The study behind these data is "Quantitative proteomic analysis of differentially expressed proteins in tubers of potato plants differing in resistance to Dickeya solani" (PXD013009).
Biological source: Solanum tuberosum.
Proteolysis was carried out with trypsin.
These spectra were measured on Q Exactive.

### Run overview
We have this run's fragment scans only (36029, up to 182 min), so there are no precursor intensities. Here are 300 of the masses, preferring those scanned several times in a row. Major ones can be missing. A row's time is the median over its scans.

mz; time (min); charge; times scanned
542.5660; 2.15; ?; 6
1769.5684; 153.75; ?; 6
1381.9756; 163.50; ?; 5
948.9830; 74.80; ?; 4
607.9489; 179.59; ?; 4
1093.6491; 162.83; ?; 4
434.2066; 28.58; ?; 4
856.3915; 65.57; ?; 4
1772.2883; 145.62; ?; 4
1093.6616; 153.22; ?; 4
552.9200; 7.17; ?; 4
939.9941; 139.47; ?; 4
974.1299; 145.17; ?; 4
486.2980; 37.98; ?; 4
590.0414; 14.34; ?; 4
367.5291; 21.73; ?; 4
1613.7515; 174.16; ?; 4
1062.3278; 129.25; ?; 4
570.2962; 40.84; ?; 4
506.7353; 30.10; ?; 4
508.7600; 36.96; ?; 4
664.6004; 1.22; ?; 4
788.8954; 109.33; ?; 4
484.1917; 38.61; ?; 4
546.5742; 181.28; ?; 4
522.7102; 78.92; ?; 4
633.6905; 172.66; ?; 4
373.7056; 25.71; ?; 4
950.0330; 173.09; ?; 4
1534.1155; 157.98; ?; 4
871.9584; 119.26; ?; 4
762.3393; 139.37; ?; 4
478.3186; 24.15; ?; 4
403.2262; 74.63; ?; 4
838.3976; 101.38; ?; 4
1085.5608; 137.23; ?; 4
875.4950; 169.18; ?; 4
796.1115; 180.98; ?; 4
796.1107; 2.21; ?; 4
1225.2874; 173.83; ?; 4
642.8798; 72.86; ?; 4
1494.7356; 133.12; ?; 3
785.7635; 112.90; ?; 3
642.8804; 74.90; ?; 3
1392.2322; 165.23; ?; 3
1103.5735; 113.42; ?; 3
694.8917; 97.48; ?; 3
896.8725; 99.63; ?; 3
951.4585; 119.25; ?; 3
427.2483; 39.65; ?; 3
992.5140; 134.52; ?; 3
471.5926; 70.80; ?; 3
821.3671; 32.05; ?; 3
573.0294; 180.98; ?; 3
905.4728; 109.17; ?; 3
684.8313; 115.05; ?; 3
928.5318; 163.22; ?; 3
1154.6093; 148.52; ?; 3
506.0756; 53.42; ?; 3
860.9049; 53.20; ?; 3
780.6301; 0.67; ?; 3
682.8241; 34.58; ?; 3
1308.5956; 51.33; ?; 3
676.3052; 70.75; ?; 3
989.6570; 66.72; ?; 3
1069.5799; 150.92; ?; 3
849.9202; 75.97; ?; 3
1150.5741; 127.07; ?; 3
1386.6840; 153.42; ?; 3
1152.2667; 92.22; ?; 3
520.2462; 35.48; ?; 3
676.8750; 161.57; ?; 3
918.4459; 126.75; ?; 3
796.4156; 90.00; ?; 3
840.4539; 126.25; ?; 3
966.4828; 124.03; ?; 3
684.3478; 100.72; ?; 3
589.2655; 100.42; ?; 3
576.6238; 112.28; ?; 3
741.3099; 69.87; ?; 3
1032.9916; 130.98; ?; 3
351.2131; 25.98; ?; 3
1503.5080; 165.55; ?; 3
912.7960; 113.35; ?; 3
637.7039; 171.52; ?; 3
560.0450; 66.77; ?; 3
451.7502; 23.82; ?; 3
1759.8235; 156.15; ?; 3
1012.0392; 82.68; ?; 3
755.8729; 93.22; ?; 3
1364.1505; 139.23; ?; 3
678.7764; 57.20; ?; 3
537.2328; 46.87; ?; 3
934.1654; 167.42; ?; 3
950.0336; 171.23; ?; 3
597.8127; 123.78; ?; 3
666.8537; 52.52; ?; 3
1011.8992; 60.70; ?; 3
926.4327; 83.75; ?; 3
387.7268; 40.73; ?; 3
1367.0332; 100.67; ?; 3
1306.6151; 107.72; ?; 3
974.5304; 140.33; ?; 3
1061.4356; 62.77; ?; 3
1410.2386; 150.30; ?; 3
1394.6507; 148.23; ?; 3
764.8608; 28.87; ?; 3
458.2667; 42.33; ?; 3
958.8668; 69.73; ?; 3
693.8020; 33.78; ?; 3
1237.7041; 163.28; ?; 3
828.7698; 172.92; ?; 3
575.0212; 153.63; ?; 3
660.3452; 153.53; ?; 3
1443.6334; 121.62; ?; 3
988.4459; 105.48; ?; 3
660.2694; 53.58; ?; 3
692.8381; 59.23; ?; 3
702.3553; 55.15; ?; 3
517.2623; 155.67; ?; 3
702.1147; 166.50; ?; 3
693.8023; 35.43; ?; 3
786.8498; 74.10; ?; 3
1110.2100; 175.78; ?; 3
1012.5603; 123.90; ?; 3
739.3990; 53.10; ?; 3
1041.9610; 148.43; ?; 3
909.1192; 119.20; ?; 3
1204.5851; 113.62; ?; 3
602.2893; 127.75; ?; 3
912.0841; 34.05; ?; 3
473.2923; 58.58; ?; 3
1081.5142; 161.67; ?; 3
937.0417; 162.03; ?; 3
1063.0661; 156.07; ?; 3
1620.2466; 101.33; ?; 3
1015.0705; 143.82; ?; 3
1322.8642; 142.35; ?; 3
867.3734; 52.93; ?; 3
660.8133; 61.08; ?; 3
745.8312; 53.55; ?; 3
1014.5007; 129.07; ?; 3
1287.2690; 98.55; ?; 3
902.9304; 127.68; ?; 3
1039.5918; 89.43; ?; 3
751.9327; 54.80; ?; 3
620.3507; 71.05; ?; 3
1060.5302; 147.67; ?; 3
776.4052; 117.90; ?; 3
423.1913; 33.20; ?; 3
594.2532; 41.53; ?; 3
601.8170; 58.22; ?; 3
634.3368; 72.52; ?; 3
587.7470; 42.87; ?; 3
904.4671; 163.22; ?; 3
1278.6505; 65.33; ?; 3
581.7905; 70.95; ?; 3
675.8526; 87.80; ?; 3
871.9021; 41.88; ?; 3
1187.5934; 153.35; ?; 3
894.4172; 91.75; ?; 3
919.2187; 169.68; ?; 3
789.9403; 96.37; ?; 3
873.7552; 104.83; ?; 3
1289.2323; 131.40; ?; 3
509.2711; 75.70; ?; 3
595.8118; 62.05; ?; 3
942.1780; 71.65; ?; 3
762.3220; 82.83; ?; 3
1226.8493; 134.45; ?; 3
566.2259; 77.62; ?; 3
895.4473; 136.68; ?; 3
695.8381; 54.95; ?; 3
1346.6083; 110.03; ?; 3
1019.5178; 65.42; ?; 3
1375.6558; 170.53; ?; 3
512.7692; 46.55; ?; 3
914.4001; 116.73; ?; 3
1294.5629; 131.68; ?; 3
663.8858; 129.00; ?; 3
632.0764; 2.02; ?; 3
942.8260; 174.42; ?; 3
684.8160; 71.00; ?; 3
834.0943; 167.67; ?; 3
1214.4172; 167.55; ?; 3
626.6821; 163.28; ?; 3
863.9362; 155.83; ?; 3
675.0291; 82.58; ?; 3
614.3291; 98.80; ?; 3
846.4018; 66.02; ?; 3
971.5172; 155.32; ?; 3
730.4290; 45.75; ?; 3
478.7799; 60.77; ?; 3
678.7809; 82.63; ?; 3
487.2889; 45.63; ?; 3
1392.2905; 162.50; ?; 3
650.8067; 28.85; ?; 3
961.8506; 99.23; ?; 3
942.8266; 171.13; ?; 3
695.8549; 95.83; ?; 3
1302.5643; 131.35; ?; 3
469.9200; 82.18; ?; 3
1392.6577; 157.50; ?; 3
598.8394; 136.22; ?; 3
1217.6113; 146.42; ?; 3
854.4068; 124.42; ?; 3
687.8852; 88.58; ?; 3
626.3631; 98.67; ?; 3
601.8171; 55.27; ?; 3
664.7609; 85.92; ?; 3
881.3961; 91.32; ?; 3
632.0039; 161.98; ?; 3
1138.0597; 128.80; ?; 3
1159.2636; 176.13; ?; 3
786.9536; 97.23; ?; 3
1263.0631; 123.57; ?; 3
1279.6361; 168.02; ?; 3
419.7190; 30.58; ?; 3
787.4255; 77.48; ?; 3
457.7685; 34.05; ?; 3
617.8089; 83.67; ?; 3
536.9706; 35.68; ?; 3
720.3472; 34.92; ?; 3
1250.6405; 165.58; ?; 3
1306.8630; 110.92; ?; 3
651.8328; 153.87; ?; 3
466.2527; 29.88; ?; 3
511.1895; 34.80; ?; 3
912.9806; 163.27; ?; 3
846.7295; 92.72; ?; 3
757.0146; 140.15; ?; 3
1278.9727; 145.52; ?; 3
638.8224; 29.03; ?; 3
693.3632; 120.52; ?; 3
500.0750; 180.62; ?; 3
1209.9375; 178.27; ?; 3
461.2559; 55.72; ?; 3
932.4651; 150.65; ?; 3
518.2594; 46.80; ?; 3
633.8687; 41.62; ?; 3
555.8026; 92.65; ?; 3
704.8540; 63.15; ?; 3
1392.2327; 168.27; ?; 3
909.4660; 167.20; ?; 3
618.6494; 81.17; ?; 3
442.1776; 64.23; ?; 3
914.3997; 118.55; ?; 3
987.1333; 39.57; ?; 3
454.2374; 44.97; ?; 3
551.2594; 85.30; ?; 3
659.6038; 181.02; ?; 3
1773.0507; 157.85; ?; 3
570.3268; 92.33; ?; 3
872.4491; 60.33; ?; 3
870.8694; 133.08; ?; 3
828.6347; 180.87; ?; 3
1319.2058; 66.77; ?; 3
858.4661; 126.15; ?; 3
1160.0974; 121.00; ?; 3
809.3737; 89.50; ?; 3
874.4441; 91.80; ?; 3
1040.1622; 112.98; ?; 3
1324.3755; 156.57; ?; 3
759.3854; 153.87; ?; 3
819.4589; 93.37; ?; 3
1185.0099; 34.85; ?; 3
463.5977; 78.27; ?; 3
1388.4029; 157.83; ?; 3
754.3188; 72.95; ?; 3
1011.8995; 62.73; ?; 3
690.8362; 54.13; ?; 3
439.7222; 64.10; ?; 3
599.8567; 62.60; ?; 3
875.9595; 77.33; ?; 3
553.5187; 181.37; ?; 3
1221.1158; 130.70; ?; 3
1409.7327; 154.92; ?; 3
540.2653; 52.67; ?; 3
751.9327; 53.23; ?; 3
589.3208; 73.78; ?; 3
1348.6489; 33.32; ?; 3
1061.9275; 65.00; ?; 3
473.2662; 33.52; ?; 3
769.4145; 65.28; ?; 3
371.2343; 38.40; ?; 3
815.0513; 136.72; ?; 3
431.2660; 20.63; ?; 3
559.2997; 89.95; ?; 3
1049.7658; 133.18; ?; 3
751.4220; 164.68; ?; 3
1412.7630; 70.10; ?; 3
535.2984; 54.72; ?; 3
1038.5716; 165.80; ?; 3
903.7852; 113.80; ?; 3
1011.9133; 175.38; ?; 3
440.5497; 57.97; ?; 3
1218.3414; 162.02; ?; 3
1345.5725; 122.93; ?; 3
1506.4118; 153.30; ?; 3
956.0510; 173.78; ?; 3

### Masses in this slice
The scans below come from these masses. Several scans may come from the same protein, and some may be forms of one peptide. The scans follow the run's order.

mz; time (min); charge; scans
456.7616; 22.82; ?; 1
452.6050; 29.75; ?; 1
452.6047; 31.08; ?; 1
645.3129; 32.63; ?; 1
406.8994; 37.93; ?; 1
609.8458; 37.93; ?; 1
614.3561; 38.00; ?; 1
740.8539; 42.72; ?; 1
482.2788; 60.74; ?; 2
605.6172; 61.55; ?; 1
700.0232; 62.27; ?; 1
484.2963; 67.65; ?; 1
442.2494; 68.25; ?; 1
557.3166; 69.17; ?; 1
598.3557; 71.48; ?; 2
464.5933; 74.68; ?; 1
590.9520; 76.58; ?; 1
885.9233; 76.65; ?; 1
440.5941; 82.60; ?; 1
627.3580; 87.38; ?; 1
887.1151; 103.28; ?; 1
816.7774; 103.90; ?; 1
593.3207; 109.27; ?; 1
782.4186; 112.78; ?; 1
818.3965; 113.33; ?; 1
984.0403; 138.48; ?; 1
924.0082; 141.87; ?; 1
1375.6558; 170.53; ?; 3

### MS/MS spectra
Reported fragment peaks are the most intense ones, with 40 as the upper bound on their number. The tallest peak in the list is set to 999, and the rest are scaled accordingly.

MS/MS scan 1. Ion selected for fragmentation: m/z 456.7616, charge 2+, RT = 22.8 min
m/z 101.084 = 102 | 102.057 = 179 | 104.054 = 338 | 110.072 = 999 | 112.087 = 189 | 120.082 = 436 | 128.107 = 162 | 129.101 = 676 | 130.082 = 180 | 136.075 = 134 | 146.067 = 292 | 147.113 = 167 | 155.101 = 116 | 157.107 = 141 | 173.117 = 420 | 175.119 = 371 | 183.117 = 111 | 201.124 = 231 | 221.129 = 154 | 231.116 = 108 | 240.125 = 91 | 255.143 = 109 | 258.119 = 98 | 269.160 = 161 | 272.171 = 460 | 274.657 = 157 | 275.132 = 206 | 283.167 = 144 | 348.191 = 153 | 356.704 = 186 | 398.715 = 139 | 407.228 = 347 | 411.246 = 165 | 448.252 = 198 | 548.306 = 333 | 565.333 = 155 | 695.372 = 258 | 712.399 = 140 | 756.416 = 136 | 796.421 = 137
Leading candidate: VTFHRPR (prob. 98%)
Source protein: Large ribosomal subunit protein uL23 N-terminal domain-containing protein (KY290_036085, A0ABQ7TS41)
Marked peaks: 175.119 is y1, 272.171 is y2, 565.333 is y4, 283.167 is y4(2+), 712.399 is y5, 356.704 is y5(2+), 407.228 is y6(2+), 201.124 is b2, 348.191 is b3, 157.107 is y1-H2O, 255.143 is y2-NH3, 411.246 is y3-NH3, 548.306 is y4-NH3, 274.657 is y4-NH3(2+), 695.372 is y5-NH3, 796.421 is y6-NH3, 398.715 is y6-NH3(2+), 448.252 is p-NH3(2+), 110.072 is imm(H), 112.087 is imm(R-NH3), 120.082 is imm(F)

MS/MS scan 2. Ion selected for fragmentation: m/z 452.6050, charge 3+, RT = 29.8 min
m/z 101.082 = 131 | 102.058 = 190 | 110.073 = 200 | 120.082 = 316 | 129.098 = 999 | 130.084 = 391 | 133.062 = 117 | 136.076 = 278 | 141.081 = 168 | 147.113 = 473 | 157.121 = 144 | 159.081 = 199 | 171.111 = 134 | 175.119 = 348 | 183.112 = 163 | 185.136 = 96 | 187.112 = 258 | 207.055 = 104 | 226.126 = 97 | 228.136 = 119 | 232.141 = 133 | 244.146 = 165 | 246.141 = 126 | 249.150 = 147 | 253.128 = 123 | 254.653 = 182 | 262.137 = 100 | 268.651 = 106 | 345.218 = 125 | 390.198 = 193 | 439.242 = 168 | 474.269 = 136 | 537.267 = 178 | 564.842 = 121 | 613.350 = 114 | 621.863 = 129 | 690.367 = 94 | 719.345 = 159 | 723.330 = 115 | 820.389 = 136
Leading candidate: INTLIRPDGTKK (prob. 90%)
Source protein: Large ribosomal subunit protein uL23 N-terminal domain-containing protein (KY290_036085, A0ABQ7TS41)
Marked peaks: 147.113 is y1, 564.842 is y10(2+), 621.863 is y11(2+), 228.136 is b2, 130.084 is y1-NH3, 613.350 is y11-NH3(2+)
Apparently also in the isolation window: AGPRGPPGEFGGEK [z=3] - 390.198 is y4, 439.242 is b5, 537.267 is y5, 690.367 is b8, 723.330 is y7, 820.389 is y8

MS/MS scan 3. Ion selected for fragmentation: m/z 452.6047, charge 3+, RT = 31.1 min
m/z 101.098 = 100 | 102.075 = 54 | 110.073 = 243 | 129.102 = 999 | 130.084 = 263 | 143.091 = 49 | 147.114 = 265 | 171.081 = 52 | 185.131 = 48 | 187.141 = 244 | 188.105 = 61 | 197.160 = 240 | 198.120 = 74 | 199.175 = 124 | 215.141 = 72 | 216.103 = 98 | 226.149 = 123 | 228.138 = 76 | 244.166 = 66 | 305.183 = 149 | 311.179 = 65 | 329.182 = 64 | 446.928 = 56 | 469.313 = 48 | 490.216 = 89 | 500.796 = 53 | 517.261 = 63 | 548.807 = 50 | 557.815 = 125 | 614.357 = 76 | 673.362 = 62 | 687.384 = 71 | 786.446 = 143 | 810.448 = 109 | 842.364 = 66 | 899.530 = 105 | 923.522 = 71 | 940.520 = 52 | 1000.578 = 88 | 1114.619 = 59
Leading candidate: KINTLIRPDGTK (prob. 99%)
Source protein: Large ribosomal subunit protein uL23 N-terminal domain-containing protein (KY290_036085, A0ABQ7TS41)
Marked peaks: 147.114 is y1, 305.183 is y3, 517.261 is y5, 673.362 is y6, 786.446 is y7, 899.530 is y8, 1000.578 is y9, 500.796 is y9(2+), 1114.619 is y10, 557.815 is y10(2+), 614.357 is y11(2+), 129.102 is y1-H2O, 130.084 is y1-NH3, 548.807 is y10-H2O(2+), 446.928 is p-NH3(3+), 329.182 is int INT

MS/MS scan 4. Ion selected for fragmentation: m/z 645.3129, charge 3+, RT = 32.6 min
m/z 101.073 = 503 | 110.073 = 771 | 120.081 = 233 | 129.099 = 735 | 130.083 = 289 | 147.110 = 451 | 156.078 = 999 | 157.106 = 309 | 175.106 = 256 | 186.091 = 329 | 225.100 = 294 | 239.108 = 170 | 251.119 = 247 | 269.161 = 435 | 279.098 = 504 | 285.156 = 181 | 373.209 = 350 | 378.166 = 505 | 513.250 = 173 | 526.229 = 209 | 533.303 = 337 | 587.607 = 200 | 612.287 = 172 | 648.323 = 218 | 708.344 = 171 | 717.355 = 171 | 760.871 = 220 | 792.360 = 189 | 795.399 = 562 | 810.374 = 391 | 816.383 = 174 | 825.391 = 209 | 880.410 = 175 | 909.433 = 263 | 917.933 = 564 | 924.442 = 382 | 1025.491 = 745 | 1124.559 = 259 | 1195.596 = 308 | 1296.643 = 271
Leading candidate: VGQESHTAVTEFDRTEK (prob. 99%)
Source protein: Ribosomal protein L3 (KY290_002896, A0ABQ7WTC8)
Marked peaks: 533.303 is y4, 795.399 is y6, 924.442 is y7, 1025.491 is y8, 513.250 is y8(2+), 1124.559 is y9, 1195.596 is y10, 1296.643 is y11, 717.355 is y12(2+), 760.871 is y13(2+), 825.391 is y14(2+), 917.933 is y16(2+), 612.287 is y16(3+), 285.156 is b3, 810.374 is b8, 708.344 is y12-H2O(2+), 816.383 is y14-H2O(2+), 880.410 is y15-H2O(2+), 792.360 is b8-H2O, 225.100 is int SH, 373.209 is int TAVT, 378.166 is int TEF, 110.073 is imm(H), 120.081 is imm(F)

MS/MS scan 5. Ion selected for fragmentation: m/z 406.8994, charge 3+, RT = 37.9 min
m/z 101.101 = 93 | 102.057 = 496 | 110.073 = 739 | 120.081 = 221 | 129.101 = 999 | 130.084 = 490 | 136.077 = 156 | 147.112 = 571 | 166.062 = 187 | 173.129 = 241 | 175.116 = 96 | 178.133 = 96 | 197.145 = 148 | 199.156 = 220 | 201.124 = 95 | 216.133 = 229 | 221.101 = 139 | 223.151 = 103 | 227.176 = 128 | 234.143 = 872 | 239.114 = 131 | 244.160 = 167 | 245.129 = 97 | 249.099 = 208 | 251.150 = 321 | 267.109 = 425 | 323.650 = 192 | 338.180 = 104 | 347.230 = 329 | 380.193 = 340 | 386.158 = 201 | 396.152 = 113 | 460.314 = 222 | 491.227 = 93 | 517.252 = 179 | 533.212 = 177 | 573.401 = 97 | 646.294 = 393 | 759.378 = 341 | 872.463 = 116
Leading candidate: LHEHELLLSK (prob. 99%)
Source protein: protein-disulfide reductase (LOC102606289, M1D253)
Marked peaks: 147.112 is y1, 234.143 is y2, 347.230 is y3, 460.314 is y4, 573.401 is y5, 251.150 is b2, 380.193 is b3, 517.252 is b4, 646.294 is b5, 323.650 is b5(2+), 759.378 is b6, 872.463 is b7, 129.101 is y1-H2O, 130.084 is y1-NH3, 216.133 is y2-H2O, 173.129 is int LS-CO, 201.124 is int LS, 227.176 is int LL, 239.114 is int HE-CO, 249.099 is int HE-H2O, 267.109 is int HE, 396.152 is int EHE, 533.212 is int HEHE, 110.073 is imm(H)

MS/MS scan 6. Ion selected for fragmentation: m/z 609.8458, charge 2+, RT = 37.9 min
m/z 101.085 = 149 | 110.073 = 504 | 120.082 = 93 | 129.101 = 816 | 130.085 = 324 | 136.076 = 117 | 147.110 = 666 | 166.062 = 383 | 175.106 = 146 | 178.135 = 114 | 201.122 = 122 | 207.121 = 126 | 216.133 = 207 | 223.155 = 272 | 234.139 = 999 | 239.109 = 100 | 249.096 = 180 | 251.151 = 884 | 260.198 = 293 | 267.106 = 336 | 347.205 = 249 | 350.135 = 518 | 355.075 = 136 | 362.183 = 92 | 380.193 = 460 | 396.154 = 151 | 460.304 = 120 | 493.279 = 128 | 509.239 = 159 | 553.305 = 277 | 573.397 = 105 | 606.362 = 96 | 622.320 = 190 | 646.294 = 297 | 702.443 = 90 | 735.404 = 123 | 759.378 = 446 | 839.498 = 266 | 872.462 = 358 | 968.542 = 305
Same neutral mass as scan 5, at another charge and at about the same time. The peaks in common include that scan's b2, b3, b5, b6, b7 and y5.
Leading candidate: LHEHELLLSK (prob. 99%)
Source protein: protein-disulfide reductase (LOC102606289, M1D253)
Marked peaks: 573.397 is y5, 702.443 is y6, 839.498 is y7, 968.542 is y8, 553.305 is y9(2+), 251.151 is b2, 380.193 is b3, 646.294 is b5, 759.378 is b6, 872.462 is b7, 493.279 is b8(2+), 129.101 is y1-H2O, 130.085 is y1-NH3, 216.133 is y2-H2O, 362.183 is b3-H2O, 223.155 is a2, 201.122 is int LS, 249.096 is int HE-H2O, 267.106 is int HE, 396.154 is int EHE, 509.239 is int EHEL, 110.073 is imm(H)

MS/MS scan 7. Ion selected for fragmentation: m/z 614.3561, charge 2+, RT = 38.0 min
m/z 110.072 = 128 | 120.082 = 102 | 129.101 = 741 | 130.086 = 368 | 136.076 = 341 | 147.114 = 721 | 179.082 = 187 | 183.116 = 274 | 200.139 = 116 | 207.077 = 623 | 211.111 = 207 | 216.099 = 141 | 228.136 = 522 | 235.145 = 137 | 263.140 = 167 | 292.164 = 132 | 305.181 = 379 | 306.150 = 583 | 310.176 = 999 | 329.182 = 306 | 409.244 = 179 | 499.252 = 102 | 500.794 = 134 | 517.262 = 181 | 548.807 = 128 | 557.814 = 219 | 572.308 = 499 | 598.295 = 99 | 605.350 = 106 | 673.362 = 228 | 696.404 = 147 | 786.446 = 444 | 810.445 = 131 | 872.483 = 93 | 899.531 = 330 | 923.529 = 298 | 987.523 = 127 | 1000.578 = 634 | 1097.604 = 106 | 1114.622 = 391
Compared with scan 3, this peptide measures about 128.09 Da lighter. Recurring here: that scan's y5, y6, y7, y8, y9, y9(2+), y10 and y10(2+).
Leading candidate: INTLIRPDGTK (prob. 99%)
Source protein: Large ribosomal subunit protein uL23 N-terminal domain-containing protein (KY290_036085, A0ABQ7TS41)
Marked peaks: 147.114 is y1, 305.181 is y3, 517.262 is y5, 673.362 is y6, 786.446 is y7, 899.531 is y8, 1000.578 is y9, 500.794 is y9(2+), 1114.622 is y10, 557.814 is y10(2+), 228.136 is b2, 329.182 is b3, 923.529 is b8, 129.101 is y1-H2O, 130.086 is y1-NH3, 499.252 is y5-H2O, 1097.604 is y10-NH3, 548.807 is y10-H2O(2+), 211.111 is b2-NH3, 200.139 is a2, 605.350 is p-H2O(2+), 216.099 is int NT

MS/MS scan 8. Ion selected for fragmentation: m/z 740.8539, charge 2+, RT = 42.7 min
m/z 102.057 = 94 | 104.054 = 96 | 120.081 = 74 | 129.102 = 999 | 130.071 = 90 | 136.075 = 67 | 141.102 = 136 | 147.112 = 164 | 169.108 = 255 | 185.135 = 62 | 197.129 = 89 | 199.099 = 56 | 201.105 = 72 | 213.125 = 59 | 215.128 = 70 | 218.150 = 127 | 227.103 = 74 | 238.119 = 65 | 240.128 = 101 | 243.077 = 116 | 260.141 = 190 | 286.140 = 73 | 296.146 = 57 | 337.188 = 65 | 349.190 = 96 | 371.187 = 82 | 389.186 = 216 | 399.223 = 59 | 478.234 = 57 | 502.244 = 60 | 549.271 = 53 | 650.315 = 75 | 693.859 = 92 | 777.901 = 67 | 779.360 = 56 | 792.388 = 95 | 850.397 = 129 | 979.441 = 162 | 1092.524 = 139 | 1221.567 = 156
Leading candidate: MKEIEAETAEMAK (prob. 99%)
Source protein: protein-disulfide reductase (LOC102606289, M1D253)
Marked peaks: 147.112 is y1, 218.150 is y2, 349.190 is y3, 478.234 is y4, 549.271 is y5, 650.315 is y6, 779.360 is y7, 850.397 is y8, 979.441 is y9, 1092.524 is y10, 1221.567 is y11, 260.141 is b2, 389.186 is b3, 502.244 is b9(2+), 129.102 is y1-H2O, 104.054 is imm(M)

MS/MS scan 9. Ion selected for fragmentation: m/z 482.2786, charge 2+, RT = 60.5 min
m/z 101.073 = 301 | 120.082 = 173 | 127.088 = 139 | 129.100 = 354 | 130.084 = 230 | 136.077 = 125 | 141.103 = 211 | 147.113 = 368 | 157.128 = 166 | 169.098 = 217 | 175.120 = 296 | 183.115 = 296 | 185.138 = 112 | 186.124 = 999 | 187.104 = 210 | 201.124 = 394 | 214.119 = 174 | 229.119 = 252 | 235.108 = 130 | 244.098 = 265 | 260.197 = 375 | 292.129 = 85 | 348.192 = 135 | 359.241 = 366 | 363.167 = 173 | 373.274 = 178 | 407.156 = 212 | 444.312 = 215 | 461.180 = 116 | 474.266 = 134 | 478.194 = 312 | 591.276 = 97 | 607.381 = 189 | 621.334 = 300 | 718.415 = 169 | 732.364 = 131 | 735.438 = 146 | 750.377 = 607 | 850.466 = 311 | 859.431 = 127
Leading candidate: LDQYAILK (prob. 99%)
Source protein: Large ribosomal subunit protein uL23 N-terminal domain-containing protein (KY290_036085, A0ABQ7TS41)
Marked peaks: 147.113 is y1, 260.197 is y2, 607.381 is y5, 735.438 is y6, 850.466 is y7, 229.119 is b2, 591.276 is b5, 130.084 is y1-NH3, 718.415 is y6-NH3, 201.124 is a2, 348.192 is int YAI, 363.167 is int QYA, 407.156 is int DQY, 478.194 is int DQYA, 136.077 is imm(Y)

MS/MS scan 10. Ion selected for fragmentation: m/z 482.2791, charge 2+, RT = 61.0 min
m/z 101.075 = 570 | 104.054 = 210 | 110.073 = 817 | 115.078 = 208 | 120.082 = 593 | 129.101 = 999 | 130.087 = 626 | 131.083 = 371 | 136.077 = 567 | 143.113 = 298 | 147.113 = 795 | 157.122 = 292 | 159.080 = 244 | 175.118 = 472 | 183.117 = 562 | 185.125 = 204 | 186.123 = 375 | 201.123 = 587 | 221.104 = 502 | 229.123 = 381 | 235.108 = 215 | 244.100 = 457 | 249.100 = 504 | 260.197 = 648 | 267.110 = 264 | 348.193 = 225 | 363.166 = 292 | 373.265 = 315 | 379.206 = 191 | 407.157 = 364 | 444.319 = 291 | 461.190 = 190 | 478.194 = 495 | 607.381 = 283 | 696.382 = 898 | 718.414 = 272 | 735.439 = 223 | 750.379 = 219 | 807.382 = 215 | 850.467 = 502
The same precursor as scan 9. The peaks in common include that scan's y1, y2, y5, y6 and y7.
Leading candidate: LDQYAILK (prob. 99%)
Source protein: Large ribosomal subunit protein uL23 N-terminal domain-containing protein (KY290_036085, A0ABQ7TS41)
Marked peaks: 147.113 is y1, 260.197 is y2, 444.319 is y4, 607.381 is y5, 735.439 is y6, 850.467 is y7, 129.101 is y1-H2O, 130.087 is y1-NH3, 718.414 is y6-NH3, 201.123 is a2, 348.193 is int YAI, 363.166 is int QYA, 407.157 is int DQY, 478.194 is int DQYA, 136.077 is imm(Y)

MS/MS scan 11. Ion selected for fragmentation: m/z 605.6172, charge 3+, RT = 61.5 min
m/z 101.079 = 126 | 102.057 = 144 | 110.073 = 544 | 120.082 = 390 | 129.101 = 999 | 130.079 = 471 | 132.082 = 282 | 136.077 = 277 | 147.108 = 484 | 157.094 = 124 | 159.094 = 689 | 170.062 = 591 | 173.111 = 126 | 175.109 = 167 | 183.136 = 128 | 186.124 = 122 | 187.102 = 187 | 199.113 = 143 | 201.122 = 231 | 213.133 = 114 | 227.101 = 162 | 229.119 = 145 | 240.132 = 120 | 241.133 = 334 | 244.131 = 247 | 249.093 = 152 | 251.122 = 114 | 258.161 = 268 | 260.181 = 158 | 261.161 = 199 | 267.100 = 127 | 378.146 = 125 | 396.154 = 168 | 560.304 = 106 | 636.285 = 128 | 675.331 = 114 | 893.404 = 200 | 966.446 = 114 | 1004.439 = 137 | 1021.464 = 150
Leading candidate: WVEEHIQSMDENGIK (prob. 90%)
Source protein: Succinate dehydrogenase assembly factor 2, mitochondrial (KY290_019013, A0ABQ7VIT4)
Marked peaks: 560.304 is y5, 675.331 is y6, 893.404 is y8, 1021.464 is y9, 129.101 is y1-H2O, 1004.439 is y9-NH3, 258.161 is a2, 396.154 is int EEH, 110.073 is imm(H), 159.094 is imm(W)

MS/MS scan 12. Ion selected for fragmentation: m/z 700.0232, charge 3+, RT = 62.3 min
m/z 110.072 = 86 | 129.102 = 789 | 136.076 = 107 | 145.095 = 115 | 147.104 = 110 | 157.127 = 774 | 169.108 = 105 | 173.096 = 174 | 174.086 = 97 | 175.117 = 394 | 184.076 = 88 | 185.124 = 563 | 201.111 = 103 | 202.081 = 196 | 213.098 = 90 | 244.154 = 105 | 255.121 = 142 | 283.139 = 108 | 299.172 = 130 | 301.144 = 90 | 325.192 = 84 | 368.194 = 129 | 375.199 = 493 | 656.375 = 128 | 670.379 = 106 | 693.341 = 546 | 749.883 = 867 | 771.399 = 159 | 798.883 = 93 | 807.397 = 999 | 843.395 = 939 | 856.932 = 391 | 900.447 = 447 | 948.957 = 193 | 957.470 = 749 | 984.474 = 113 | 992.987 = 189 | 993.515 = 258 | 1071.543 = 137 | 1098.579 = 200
Leading candidate: LANSVDLGTLRDPQQDAER (prob. 99%)
Source protein: Cytochrome b-c1 complex subunit Rieske, mitochondrial (FES1, P37841)
Marked peaks: 175.117 is y1, 375.199 is y3, 843.395 is y7, 693.341 is y12(2+), 749.883 is y13(2+), 807.397 is y14(2+), 856.932 is y15(2+), 900.447 is y16(2+), 957.470 is y17(2+), 992.987 is y18(2+), 299.172 is b3, 798.883 is y14-NH3(2+), 948.957 is y17-NH3(2+), 984.474 is y18-NH3(2+), 368.194 is b4-H2O, 174.086 is int NS-CO, 202.081 is int NS

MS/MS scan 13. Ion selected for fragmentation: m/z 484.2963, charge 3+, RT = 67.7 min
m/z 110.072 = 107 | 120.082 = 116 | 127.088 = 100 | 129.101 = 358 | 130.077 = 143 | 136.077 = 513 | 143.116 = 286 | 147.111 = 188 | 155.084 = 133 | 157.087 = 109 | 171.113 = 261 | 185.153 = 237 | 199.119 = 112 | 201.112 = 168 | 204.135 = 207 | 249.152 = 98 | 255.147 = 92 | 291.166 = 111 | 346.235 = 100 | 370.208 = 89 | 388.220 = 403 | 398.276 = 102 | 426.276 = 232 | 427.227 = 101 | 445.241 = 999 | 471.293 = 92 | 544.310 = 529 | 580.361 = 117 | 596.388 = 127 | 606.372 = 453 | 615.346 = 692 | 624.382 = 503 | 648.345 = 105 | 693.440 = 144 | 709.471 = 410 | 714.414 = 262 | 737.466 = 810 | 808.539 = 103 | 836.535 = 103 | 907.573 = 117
Leading candidate: VRGIPTLVAVGPSGK (prob. 99%)
Source protein: protein-disulfide reductase (LOC102606289, M1D253)
Marked peaks: 147.111 is y1, 204.135 is y2, 291.166 is y3, 388.220 is y4, 445.241 is y5, 544.310 is y6, 615.346 is y7, 714.414 is y8, 624.382 is b6, 737.466 is b7, 836.535 is b8, 907.573 is b9, 129.101 is y1-H2O, 370.208 is y4-H2O, 427.227 is y5-H2O, 606.372 is b6-H2O, 596.388 is a6, 709.471 is a7, 808.539 is a8, 171.113 is int GI

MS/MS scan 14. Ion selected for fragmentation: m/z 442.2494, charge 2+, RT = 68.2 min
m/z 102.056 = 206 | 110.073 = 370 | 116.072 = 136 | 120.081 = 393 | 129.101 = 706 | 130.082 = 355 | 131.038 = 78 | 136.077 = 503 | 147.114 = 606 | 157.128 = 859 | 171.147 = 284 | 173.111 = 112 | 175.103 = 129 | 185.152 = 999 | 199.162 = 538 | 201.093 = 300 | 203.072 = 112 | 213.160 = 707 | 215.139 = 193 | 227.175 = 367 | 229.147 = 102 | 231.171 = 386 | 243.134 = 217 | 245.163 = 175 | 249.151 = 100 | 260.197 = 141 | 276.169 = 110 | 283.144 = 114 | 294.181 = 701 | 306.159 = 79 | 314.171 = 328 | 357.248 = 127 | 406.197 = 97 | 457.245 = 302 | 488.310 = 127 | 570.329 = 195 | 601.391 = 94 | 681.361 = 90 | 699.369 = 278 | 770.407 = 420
Leading candidate: LAELYFK (prob. 99%)
Source protein: Lipocalin/cytosolic fatty-acid binding domain-containing protein (KY290_011190, A0ABQ7VZY5)
Marked peaks: 147.114 is y1, 294.181 is y2, 457.245 is y3, 570.329 is y4, 699.369 is y5, 770.407 is y6, 314.171 is b3, 129.101 is y1-H2O, 276.169 is y2-H2O, 681.361 is y5-H2O, 406.197 is int ELY, 102.056 is imm(E), 120.081 is imm(F), 136.077 is imm(Y)

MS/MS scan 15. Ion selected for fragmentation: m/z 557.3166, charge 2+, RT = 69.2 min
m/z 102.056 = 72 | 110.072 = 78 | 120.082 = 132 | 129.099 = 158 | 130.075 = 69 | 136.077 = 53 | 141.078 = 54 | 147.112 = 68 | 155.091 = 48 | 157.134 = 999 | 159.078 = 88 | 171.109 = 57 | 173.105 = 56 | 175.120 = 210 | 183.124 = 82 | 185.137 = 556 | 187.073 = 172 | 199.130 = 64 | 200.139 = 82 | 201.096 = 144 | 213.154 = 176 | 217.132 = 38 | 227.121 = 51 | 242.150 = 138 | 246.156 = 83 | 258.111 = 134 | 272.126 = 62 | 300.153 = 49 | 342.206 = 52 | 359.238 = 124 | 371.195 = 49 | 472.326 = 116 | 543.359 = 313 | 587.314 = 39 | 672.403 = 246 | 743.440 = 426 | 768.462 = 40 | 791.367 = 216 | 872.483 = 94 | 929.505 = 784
Leading candidate: ALGEAEAILAR (prob. 99%)
Source protein: Band 7 domain-containing protein (KY290_018234, A0ABQ7VDM7)
Marked peaks: 175.120 is y1, 246.156 is y2, 359.238 is y3, 472.326 is y4, 543.359 is y5, 672.403 is y6, 743.440 is y7, 872.483 is y8, 929.505 is y9, 242.150 is b3, 371.195 is b4, 157.134 is a2, 159.078 is int GE-CO, 187.073 is int GE, 258.111 is int GEA, 272.126 is int AEA, 102.056 is imm(E)

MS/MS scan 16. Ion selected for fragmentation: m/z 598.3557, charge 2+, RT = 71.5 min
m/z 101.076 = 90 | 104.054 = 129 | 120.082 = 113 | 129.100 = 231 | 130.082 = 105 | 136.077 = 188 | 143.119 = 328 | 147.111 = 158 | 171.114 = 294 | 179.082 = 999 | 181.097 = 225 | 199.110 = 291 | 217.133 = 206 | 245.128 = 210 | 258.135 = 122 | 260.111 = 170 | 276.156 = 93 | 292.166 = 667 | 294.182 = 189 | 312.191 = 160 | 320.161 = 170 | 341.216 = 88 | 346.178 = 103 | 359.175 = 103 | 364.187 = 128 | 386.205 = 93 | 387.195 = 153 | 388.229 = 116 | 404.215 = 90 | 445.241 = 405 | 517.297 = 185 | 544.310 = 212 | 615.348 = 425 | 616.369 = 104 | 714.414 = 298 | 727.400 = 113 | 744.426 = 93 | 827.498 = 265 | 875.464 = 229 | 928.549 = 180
Compared with scan 13, the neutral mass is about 255.17 Da lighter. The peaks in common include that scan's y1, y5, y6, y7 and y8.
Leading candidate: GIPTLVAVGPSGK (prob. 99%)
Source protein: protein-disulfide reductase (LOC102606289, M1D253)
Marked peaks: 147.111 is y1, 445.241 is y5, 544.310 is y6, 615.348 is y7, 714.414 is y8, 827.498 is y9, 928.549 is y10, 171.114 is b2, 143.119 is a2, 294.182 is int IPT-H2O, 312.191 is int IPT

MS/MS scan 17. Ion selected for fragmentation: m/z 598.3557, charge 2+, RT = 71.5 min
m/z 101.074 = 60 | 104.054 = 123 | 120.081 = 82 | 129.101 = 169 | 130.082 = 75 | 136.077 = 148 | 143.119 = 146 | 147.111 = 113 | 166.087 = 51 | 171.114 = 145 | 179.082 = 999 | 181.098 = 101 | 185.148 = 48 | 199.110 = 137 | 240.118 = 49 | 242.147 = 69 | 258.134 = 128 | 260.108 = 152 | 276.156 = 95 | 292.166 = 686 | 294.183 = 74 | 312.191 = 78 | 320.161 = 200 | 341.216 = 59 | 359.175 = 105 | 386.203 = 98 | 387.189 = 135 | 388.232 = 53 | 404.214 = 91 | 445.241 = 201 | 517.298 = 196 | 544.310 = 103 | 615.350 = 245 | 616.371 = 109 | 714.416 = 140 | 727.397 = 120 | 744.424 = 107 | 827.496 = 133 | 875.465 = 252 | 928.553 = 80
Same precursor as scan 16 and at about the same time. Recurring here: scan 16's b2, y1, y5, y6, y7, y8, y9 and y10.
Leading candidate: GIPTLVAVGPSGK (prob. 99%)
Source protein: protein-disulfide reductase (LOC102606289, M1D253)
Marked peaks: 147.111 is y1, 445.241 is y5, 544.310 is y6, 615.350 is y7, 714.416 is y8, 827.496 is y9, 928.553 is y10, 171.114 is b2, 129.101 is y1-H2O, 143.119 is a2, 294.183 is int IPT-H2O, 312.191 is int IPT

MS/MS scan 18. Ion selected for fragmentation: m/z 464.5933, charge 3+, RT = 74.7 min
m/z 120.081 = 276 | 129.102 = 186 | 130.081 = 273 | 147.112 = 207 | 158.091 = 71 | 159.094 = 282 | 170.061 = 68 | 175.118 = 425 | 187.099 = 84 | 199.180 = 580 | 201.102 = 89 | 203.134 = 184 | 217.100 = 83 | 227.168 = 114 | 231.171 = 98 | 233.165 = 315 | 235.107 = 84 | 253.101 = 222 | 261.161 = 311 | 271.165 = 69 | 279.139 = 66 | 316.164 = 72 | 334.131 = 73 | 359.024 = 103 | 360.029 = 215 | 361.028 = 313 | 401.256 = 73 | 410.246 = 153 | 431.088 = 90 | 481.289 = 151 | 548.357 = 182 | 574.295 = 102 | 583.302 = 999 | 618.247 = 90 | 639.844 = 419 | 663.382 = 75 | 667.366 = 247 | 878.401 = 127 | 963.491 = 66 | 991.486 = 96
Leading candidate: LLGSSDRDFLIR (prob. 98%)
Source protein: protein-disulfide reductase (LOC102606289, M1D253)
Marked peaks: 175.118 is y1, 548.357 is y4, 663.382 is y5, 410.246 is y6(2+), 583.302 is y10(2+), 639.844 is y11(2+), 991.486 is b9, 158.091 is y1-NH3, 574.295 is y10-H2O(2+), 199.180 is a2, 963.491 is a9, 233.165 is int FL-CO, 261.161 is int FL, 120.081 is imm(F)

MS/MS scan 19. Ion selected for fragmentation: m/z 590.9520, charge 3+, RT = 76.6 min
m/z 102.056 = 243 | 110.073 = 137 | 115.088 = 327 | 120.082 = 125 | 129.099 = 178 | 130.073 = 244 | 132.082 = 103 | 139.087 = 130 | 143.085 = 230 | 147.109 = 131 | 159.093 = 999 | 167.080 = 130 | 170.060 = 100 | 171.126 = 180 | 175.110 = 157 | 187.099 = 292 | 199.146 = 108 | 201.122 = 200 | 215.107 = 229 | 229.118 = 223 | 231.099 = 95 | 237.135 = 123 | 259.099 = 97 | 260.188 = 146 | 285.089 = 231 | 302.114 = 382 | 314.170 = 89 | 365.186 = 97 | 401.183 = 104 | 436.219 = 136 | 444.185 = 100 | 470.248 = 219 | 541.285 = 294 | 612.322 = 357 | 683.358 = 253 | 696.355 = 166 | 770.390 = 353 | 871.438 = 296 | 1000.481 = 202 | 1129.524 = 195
Leading candidate: AAWDVVEETSAAASHAR (prob. 99%)
Source protein: CP12 domain-containing protein (KY290_026990, A0ABQ7UFH8)
Marked peaks: 470.248 is y4, 541.285 is y5, 612.322 is y6, 683.358 is y7, 770.390 is y8, 871.438 is y9, 436.219 is y9(2+), 1000.481 is y10, 1129.524 is y11, 444.185 is b4, 115.088 is a2, 199.146 is int VV, 201.122 is int VE-CO, 229.118 is int VE, 231.099 is int ET, 302.114 is int WD, 314.170 is int DVV, 401.183 is int WDV, 102.056 is imm(E), 110.073 is imm(H), 159.093 is imm(W)

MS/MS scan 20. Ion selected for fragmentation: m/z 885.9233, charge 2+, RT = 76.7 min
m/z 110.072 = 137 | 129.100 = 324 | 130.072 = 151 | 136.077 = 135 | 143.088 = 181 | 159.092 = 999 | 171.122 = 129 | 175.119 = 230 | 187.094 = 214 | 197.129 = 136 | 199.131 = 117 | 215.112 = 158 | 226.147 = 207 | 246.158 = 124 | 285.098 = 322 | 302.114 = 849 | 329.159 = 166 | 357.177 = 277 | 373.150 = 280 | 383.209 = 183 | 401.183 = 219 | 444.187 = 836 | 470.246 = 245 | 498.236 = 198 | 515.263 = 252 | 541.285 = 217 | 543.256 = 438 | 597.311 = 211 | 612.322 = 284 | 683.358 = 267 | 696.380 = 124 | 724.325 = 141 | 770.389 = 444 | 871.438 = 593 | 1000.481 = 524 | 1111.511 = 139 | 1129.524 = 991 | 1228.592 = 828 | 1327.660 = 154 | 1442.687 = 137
The same neutral mass as scan 19, in a different charge state and at about the same time. The peaks in common include that scan's y4, y5, y6, y7, y8, y9, y10 and y11.
Leading candidate: AAWDVVEETSAAASHAR (prob. 99%)
Source protein: CP12 domain-containing protein (KY290_026990, A0ABQ7UFH8)
Marked peaks: 175.119 is y1, 246.158 is y2, 470.246 is y4, 541.285 is y5, 612.322 is y6, 683.358 is y7, 770.389 is y8, 871.438 is y9, 1000.481 is y10, 1129.524 is y11, 1228.592 is y12, 1327.660 is y13, 1442.687 is y14, 329.159 is b3, 444.187 is b4, 543.256 is b5, 1111.511 is y11-H2O, 515.263 is a5, 302.114 is int WD, 373.150 is int AWD, 401.183 is int WDV, 110.072 is imm(H), 159.092 is imm(W)

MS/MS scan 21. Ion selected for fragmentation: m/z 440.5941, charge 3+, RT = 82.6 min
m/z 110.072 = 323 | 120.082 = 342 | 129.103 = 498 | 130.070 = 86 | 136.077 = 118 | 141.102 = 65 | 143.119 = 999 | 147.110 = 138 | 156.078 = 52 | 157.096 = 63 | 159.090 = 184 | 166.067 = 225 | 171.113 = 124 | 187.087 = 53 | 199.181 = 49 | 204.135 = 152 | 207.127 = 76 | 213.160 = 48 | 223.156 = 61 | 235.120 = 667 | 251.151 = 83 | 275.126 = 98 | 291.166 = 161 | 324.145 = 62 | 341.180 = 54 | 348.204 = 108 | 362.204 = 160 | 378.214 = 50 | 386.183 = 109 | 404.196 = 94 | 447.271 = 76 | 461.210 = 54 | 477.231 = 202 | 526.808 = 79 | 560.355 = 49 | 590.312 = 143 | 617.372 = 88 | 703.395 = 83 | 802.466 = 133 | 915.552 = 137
Leading candidate: GIPHLVILDASGK (prob. 99%)
Source protein: protein-disulfide reductase (LOC102606289, M1D253)
Marked peaks: 147.110 is y1, 204.135 is y2, 291.166 is y3, 362.204 is y4, 477.231 is y5, 590.312 is y6, 703.395 is y7, 802.466 is y8, 915.552 is y9, 526.808 is y10(2+), 171.113 is b2, 617.372 is b6, 129.103 is y1-H2O, 143.119 is a2, 213.160 is int LV, 223.156 is int HL-CO, 235.120 is int PH, 251.151 is int HL, 348.204 is int IPH, 447.271 is int PHLV, 560.355 is int PHLVI, 110.072 is imm(H)

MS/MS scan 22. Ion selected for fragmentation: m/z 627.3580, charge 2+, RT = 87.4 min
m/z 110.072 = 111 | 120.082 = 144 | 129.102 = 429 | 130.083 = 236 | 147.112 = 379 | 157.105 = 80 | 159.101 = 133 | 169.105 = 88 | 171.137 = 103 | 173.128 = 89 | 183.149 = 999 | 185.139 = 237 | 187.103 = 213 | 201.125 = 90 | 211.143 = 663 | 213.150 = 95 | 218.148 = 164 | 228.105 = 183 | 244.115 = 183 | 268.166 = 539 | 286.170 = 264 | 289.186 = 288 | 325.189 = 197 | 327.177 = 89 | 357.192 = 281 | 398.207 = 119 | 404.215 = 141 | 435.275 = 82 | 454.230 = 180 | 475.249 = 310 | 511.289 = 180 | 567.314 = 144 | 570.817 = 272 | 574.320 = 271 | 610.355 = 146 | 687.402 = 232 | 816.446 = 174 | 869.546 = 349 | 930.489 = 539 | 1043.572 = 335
Leading candidate: LPLNELVADAAK (prob. 99%)
Source protein: Calcium lipid binding protein (KY290_004477, A0ABQ7WVX7)
Marked peaks: 147.112 is y1, 218.148 is y2, 289.186 is y3, 404.215 is y4, 475.249 is y5, 574.320 is y6, 687.402 is y7, 816.446 is y8, 930.489 is y9, 1043.572 is y10, 570.817 is y11(2+), 211.143 is b2, 567.314 is b5, 129.102 is y1-H2O, 201.125 is y2-NH3, 183.149 is a2, 325.189 is int PLN, 454.230 is int PLNE

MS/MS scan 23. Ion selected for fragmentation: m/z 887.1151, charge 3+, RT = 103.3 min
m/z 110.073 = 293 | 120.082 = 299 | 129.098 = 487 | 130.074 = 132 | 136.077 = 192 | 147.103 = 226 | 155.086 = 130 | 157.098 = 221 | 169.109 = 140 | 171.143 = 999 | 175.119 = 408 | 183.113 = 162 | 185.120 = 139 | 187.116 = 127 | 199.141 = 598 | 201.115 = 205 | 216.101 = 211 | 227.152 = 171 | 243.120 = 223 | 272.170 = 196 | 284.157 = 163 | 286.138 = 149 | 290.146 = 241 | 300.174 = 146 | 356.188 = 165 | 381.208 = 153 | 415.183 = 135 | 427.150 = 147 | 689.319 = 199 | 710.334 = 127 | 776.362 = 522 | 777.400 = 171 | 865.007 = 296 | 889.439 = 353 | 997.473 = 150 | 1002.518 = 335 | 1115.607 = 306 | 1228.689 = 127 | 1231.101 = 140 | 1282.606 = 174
Leading candidate: VVTNSGVEIIVEHGVEGYPFTQER (prob. 90%)
Source protein: protein-disulfide reductase (LOC102606289, M1D253)
Marked peaks: 175.119 is y1, 997.473 is y8, 1282.606 is y11, 710.334 is y12(2+), 1231.101 is y22(2+), 199.141 is b2, 286.138 is int GVE, 110.073 is imm(H), 120.082 is imm(F), 136.077 is imm(Y)
Apparently also in the isolation window: STIGGQILLLSGQVDDR [z=2] - 290.146 is y2, 689.319 is y6, 889.439 is y8, 1002.518 is y9, 1115.607 is y10, 1228.689 is y11

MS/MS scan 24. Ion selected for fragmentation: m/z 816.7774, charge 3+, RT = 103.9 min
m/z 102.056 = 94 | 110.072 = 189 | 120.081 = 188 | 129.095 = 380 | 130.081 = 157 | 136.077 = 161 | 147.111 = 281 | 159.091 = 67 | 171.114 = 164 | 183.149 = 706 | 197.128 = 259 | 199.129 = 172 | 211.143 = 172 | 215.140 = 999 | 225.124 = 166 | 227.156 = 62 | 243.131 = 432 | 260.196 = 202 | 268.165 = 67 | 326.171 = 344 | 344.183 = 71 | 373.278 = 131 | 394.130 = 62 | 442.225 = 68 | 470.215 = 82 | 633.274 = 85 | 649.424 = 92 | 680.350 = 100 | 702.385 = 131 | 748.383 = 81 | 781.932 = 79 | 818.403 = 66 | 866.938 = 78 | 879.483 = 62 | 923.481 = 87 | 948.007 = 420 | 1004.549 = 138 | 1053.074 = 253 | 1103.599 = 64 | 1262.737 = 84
Leading candidate: EITPIGGFAHYGVVKDDYLLIK (prob. 99%)
Source protein: Ribosomal protein L3 (KY290_002896, A0ABQ7WTC8)
Marked peaks: 147.111 is y1, 260.196 is y2, 373.278 is y3, 649.424 is y5, 879.483 is y7, 1262.737 is y11, 781.932 is y13(2+), 948.007 is y17(2+), 1004.549 is y18(2+), 1053.074 is y19(2+), 702.385 is y19(3+), 1103.599 is y20(2+), 243.131 is b2, 344.183 is b3, 225.124 is b2-H2O, 326.171 is b3-H2O, 102.056 is a1, 215.140 is a2, 171.114 is int IG, 183.149 is int PI-CO, 211.143 is int PI, 268.165 is int PIG, 110.072 is imm(H), 120.081 is imm(F), 136.077 is imm(Y)

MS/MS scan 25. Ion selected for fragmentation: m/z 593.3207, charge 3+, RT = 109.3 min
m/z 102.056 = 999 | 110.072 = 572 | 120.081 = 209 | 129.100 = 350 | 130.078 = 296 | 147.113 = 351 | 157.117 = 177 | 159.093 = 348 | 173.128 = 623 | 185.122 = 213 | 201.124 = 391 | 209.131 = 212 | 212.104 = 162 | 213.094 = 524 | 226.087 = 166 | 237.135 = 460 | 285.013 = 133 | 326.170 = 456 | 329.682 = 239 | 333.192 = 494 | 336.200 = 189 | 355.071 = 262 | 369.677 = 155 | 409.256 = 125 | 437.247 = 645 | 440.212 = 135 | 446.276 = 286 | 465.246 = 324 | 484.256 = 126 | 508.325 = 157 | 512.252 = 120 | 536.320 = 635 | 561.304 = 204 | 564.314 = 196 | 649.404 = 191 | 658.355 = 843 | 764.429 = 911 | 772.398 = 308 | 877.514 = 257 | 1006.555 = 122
Leading candidate: SLVHVLDLENPDLWK (prob. 99%)
Source protein: Succinate dehydrogenase assembly factor 2, mitochondrial (KY290_019013, A0ABQ7VIT4)
Marked peaks: 147.113 is y1, 333.192 is y2, 446.276 is y3, 561.304 is y4, 658.355 is y5, 329.682 is y5(2+), 772.398 is y6, 564.314 is y14(3+), 201.124 is b2, 437.247 is b4, 536.320 is b5, 649.404 is b6, 764.429 is b7, 877.514 is b8, 1006.555 is b9, 173.128 is a2, 409.256 is a4, 508.325 is a5, 212.104 is int NP, 237.135 is int VH, 326.170 is int PDL, 336.200 is int VHV, 440.212 is int NPDL, 465.246 is int HVLD, 512.252 is int PDLW, 102.056 is imm(E), 110.072 is imm(H), 159.093 is imm(W)

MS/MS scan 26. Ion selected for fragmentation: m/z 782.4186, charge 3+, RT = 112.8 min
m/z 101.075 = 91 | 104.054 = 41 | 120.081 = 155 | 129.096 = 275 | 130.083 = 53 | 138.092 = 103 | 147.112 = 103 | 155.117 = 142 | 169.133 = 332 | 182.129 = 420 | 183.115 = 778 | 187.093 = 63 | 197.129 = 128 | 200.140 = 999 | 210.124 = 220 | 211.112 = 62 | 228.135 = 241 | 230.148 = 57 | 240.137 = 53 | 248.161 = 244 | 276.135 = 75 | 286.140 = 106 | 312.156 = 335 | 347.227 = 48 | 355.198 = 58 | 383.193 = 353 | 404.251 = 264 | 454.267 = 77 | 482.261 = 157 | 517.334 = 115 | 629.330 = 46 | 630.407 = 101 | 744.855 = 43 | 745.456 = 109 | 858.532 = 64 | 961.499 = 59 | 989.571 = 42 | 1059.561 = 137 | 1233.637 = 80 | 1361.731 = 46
Leading candidate: QVPVDAVFQKDEMIDIIGVTK (prob. 99%)
Source protein: Ribosomal protein L3 (KY290_002896, A0ABQ7WTC8)
Marked peaks: 147.112 is y1, 248.161 is y2, 347.227 is y3, 404.251 is y4, 517.334 is y5, 745.456 is y7, 858.532 is y8, 989.571 is y9, 1233.637 is y11, 1361.731 is y12, 961.499 is y17(2+), 1059.561 is y19(2+), 228.135 is b2, 230.148 is y2-H2O, 210.124 is b2-H2O, 211.112 is b2-NH3, 200.140 is a2, 169.133 is int VP-CO, 197.129 is int VP, 276.135 is int FQ, 286.140 is int VDA, 312.156 is int PVD, 383.193 is int PVDA, 482.261 is int PVDAV, 629.330 is int PVDAVF, 104.054 is imm(M), 120.081 is imm(F)

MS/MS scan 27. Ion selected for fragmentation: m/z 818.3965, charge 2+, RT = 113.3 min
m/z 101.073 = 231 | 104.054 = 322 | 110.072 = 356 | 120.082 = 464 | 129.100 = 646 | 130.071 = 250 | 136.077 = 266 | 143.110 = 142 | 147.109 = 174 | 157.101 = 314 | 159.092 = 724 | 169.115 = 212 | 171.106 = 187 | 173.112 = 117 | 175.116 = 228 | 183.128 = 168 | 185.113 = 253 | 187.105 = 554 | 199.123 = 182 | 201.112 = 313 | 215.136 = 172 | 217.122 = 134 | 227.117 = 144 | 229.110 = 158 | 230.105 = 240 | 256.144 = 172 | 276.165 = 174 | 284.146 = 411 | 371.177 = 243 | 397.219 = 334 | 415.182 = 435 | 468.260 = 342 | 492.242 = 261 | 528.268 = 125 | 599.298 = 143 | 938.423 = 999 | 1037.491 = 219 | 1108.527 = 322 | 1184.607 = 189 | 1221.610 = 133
Leading candidate: MPWLAVPFSDSETR (prob. 99%)
Source protein: protein-disulfide reductase (LOC102606289, M1D253)
Marked peaks: 175.116 is y1, 276.165 is y2, 492.242 is y4, 938.423 is y8, 1037.491 is y9, 1108.527 is y10, 1221.610 is y11, 415.182 is b3, 528.268 is b4, 599.298 is b5, 468.260 is int PWLA, 104.054 is imm(M), 120.082 is imm(F), 159.092 is imm(W)

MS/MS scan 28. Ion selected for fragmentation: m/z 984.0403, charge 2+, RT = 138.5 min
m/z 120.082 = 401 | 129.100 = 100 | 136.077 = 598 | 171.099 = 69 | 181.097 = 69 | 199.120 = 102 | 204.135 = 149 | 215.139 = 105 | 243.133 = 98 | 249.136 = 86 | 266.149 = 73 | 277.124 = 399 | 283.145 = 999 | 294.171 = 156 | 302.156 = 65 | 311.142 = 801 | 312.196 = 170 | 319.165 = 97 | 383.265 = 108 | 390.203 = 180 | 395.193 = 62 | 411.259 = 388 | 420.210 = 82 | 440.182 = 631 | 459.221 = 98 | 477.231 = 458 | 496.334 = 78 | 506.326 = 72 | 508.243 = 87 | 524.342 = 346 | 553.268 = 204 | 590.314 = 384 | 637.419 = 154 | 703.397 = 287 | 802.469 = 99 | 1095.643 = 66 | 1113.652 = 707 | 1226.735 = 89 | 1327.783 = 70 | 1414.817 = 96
Leading candidate: YFELSTLPTLVIIGTDGK (prob. 99%)
Source protein: protein-disulfide reductase (LOC102606289, M1D253)
Marked peaks: 204.135 is y2, 319.165 is y3, 420.210 is y4, 477.231 is y5, 590.314 is y6, 703.397 is y7, 802.469 is y8, 1113.652 is y11, 1226.735 is y12, 1327.783 is y13, 1414.817 is y14, 311.142 is b2, 440.182 is b3, 553.268 is b4, 459.221 is y5-H2O, 1095.643 is y11-H2O, 283.145 is a2, 215.139 is int TL, 243.133 is int EL, 383.265 is int VIIG, 390.203 is int FEL, 411.259 is int PTLV, 524.342 is int PTLVI, 120.082 is imm(F), 136.077 is imm(Y)

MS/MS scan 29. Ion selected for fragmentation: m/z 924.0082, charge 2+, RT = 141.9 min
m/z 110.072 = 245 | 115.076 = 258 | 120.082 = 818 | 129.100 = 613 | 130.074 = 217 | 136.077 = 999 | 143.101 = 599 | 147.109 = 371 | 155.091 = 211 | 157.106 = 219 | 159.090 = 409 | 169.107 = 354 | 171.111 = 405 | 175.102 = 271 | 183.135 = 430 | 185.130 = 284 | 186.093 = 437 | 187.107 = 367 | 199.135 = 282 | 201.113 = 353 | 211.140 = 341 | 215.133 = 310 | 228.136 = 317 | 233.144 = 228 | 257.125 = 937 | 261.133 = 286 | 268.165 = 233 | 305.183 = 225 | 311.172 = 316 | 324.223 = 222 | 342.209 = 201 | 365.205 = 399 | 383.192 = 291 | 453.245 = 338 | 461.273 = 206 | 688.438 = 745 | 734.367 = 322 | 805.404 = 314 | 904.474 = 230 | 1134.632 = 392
Leading candidate: AANLTIEPYWPLLFAK (prob. 60%) / other (prob. 40%)
Source protein: 60S acidic ribosomal protein P1-like (KY290_002875, A0ABQ7WRB7), if the peptide is right
Marked peaks: 688.438 is y6, 1134.632 is y9, 257.125 is b3, 461.273 is y4-NH3, 453.245 is b5-H2O, 120.082 is imm(F), 136.077 is imm(Y), 159.090 is imm(W)

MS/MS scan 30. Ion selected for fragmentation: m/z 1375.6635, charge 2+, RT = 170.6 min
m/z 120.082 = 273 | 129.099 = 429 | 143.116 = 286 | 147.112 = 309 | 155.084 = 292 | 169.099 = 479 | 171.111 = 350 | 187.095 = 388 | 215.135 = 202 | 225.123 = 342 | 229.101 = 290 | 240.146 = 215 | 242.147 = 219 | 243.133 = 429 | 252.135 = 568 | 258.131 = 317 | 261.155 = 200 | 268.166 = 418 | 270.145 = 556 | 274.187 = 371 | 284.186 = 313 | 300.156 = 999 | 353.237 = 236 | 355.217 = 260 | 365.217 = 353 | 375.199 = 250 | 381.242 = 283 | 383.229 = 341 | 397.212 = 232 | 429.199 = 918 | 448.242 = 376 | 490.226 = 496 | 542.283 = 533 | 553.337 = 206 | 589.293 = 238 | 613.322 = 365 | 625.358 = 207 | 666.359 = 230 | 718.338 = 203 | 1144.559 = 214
Leading candidate: [+42.0106]-SIGEIASTYAC[+45.9877]LILHDDDIAITAEK (prob. 90%)
Source protein: 60S acidic ribosomal protein P1-like (KY290_002875, A0ABQ7WRB7)
Marked peaks: 147.112 is y1, 448.242 is y4, 243.133 is b2, 300.156 is b3, 429.199 is b4, 542.283 is b5, 613.322 is b6, 225.123 is b2-H2O

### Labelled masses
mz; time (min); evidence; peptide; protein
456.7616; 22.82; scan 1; VTFHRPR; Large ribosomal subunit protein uL23 N-terminal domain-containing protein (A0ABQ7TS41)
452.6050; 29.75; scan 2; INTLIRPDGTKK; Large ribosomal subunit protein uL23 N-terminal domain-containing protein (A0ABQ7TS41)
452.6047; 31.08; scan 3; KINTLIRPDGTK; Large ribosomal subunit protein uL23 N-terminal domain-containing protein (A0ABQ7TS41)
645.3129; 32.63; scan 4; VGQESHTAVTEFDRTEK; Ribosomal protein L3 (A0ABQ7WTC8)
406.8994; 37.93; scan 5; LHEHELLLSK; protein-disulfide reductase (M1D253)
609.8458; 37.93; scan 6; LHEHELLLSK; protein-disulfide reductase (M1D253)
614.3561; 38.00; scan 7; INTLIRPDGTK; Large ribosomal subunit protein uL23 N-terminal domain-containing protein (A0ABQ7TS41)
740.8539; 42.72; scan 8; MKEIEAETAEMAK; protein-disulfide reductase (M1D253)
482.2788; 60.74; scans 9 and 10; LDQYAILK; Large ribosomal subunit protein uL23 N-terminal domain-containing protein (A0ABQ7TS41)
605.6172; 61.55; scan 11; WVEEHIQSMDENGIK; Succinate dehydrogenase assembly factor 2, mitochondrial (A0ABQ7VIT4)
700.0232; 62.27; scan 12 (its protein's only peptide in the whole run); LANSVDLGTLRDPQQDAER; FES1 (rests on one peptide)
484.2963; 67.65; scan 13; VRGIPTLVAVGPSGK; protein-disulfide reductase (M1D253)
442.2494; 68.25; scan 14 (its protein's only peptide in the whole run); LAELYFK; Lipocalin/cytosolic fatty-acid binding domain-containing protein (A0ABQ7VZY5) (rests on one peptide)
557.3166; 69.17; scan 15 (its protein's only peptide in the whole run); ALGEAEAILAR; Band 7 domain-containing protein (A0ABQ7VDM7) (rests on one peptide)
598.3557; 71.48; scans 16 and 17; GIPTLVAVGPSGK; protein-disulfide reductase (M1D253)
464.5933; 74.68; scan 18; LLGSSDRDFLIR; protein-disulfide reductase (M1D253)
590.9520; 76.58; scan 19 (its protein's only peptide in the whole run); AAWDVVEETSAAASHAR; CP12 domain-containing protein (A0ABQ7UFH8) (rests on one peptide)
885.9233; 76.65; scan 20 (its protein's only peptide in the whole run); AAWDVVEETSAAASHAR; CP12 domain-containing protein (A0ABQ7UFH8) (rests on one peptide)
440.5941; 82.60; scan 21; GIPHLVILDASGK; protein-disulfide reductase (M1D253)
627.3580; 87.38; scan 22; LPLNELVADAAK; Calcium lipid binding protein (A0ABQ7WVX7)
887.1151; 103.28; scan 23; VVTNSGVEIIVEHGVEGYPFTQER; protein-disulfide reductase (M1D253)
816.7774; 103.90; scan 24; EITPIGGFAHYGVVKDDYLLIK; Ribosomal protein L3 (A0ABQ7WTC8)
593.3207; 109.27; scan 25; SLVHVLDLENPDLWK; Succinate dehydrogenase assembly factor 2, mitochondrial (A0ABQ7VIT4)
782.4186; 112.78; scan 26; QVPVDAVFQKDEMIDIIGVTK; Ribosomal protein L3 (A0ABQ7WTC8)
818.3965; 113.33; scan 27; MPWLAVPFSDSETR; protein-disulfide reductase (M1D253)
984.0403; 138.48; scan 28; YFELSTLPTLVIIGTDGK; protein-disulfide reductase (M1D253)
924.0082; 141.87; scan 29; AANLTIEPYWPLLFAK (uncertain); 60S acidic ribosomal protein P1-like (A0ABQ7WRB7), if the peptide is right
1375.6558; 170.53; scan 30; [+42.0106]-SIGEIASTYAC[+45.9877]LILHDDDIAITAEK; 60S acidic ribosomal protein P1-like (A0ABQ7WRB7)

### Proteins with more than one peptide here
- Scans 1, 2, 3, 7, 9 and 10: 5 peptides of Large ribosomal subunit protein uL23 N-terminal domain-containing protein (KY290_036085, A0ABQ7TS41). These scans cover residues 41-47, 68-75 and 120-132 of its 153 residues.
- Scans 4, 24 and 26: 3 peptides of Ribosomal protein L3 (KY290_002896, A0ABQ7WTC8). These scans cover residues 205-225 and 291-329 of its 389 residues.
- Scans 5, 6, 8, 13, 16, 17, 18, 21, 23, 27 and 28: 9 peptides of protein-disulfide reductase (LOC102606289, M1D253). These scans cover residues 12-23, 92-105, 116-152, 273-290, 436-450, 475-487 and 497-506 of its 577 residues.
- Scans 11 and 25: 2 peptides of Succinate dehydrogenase assembly factor 2, mitochondrial (KY290_019013, A0ABQ7VIT4). These scans cover residues 91-120 of its 184 residues.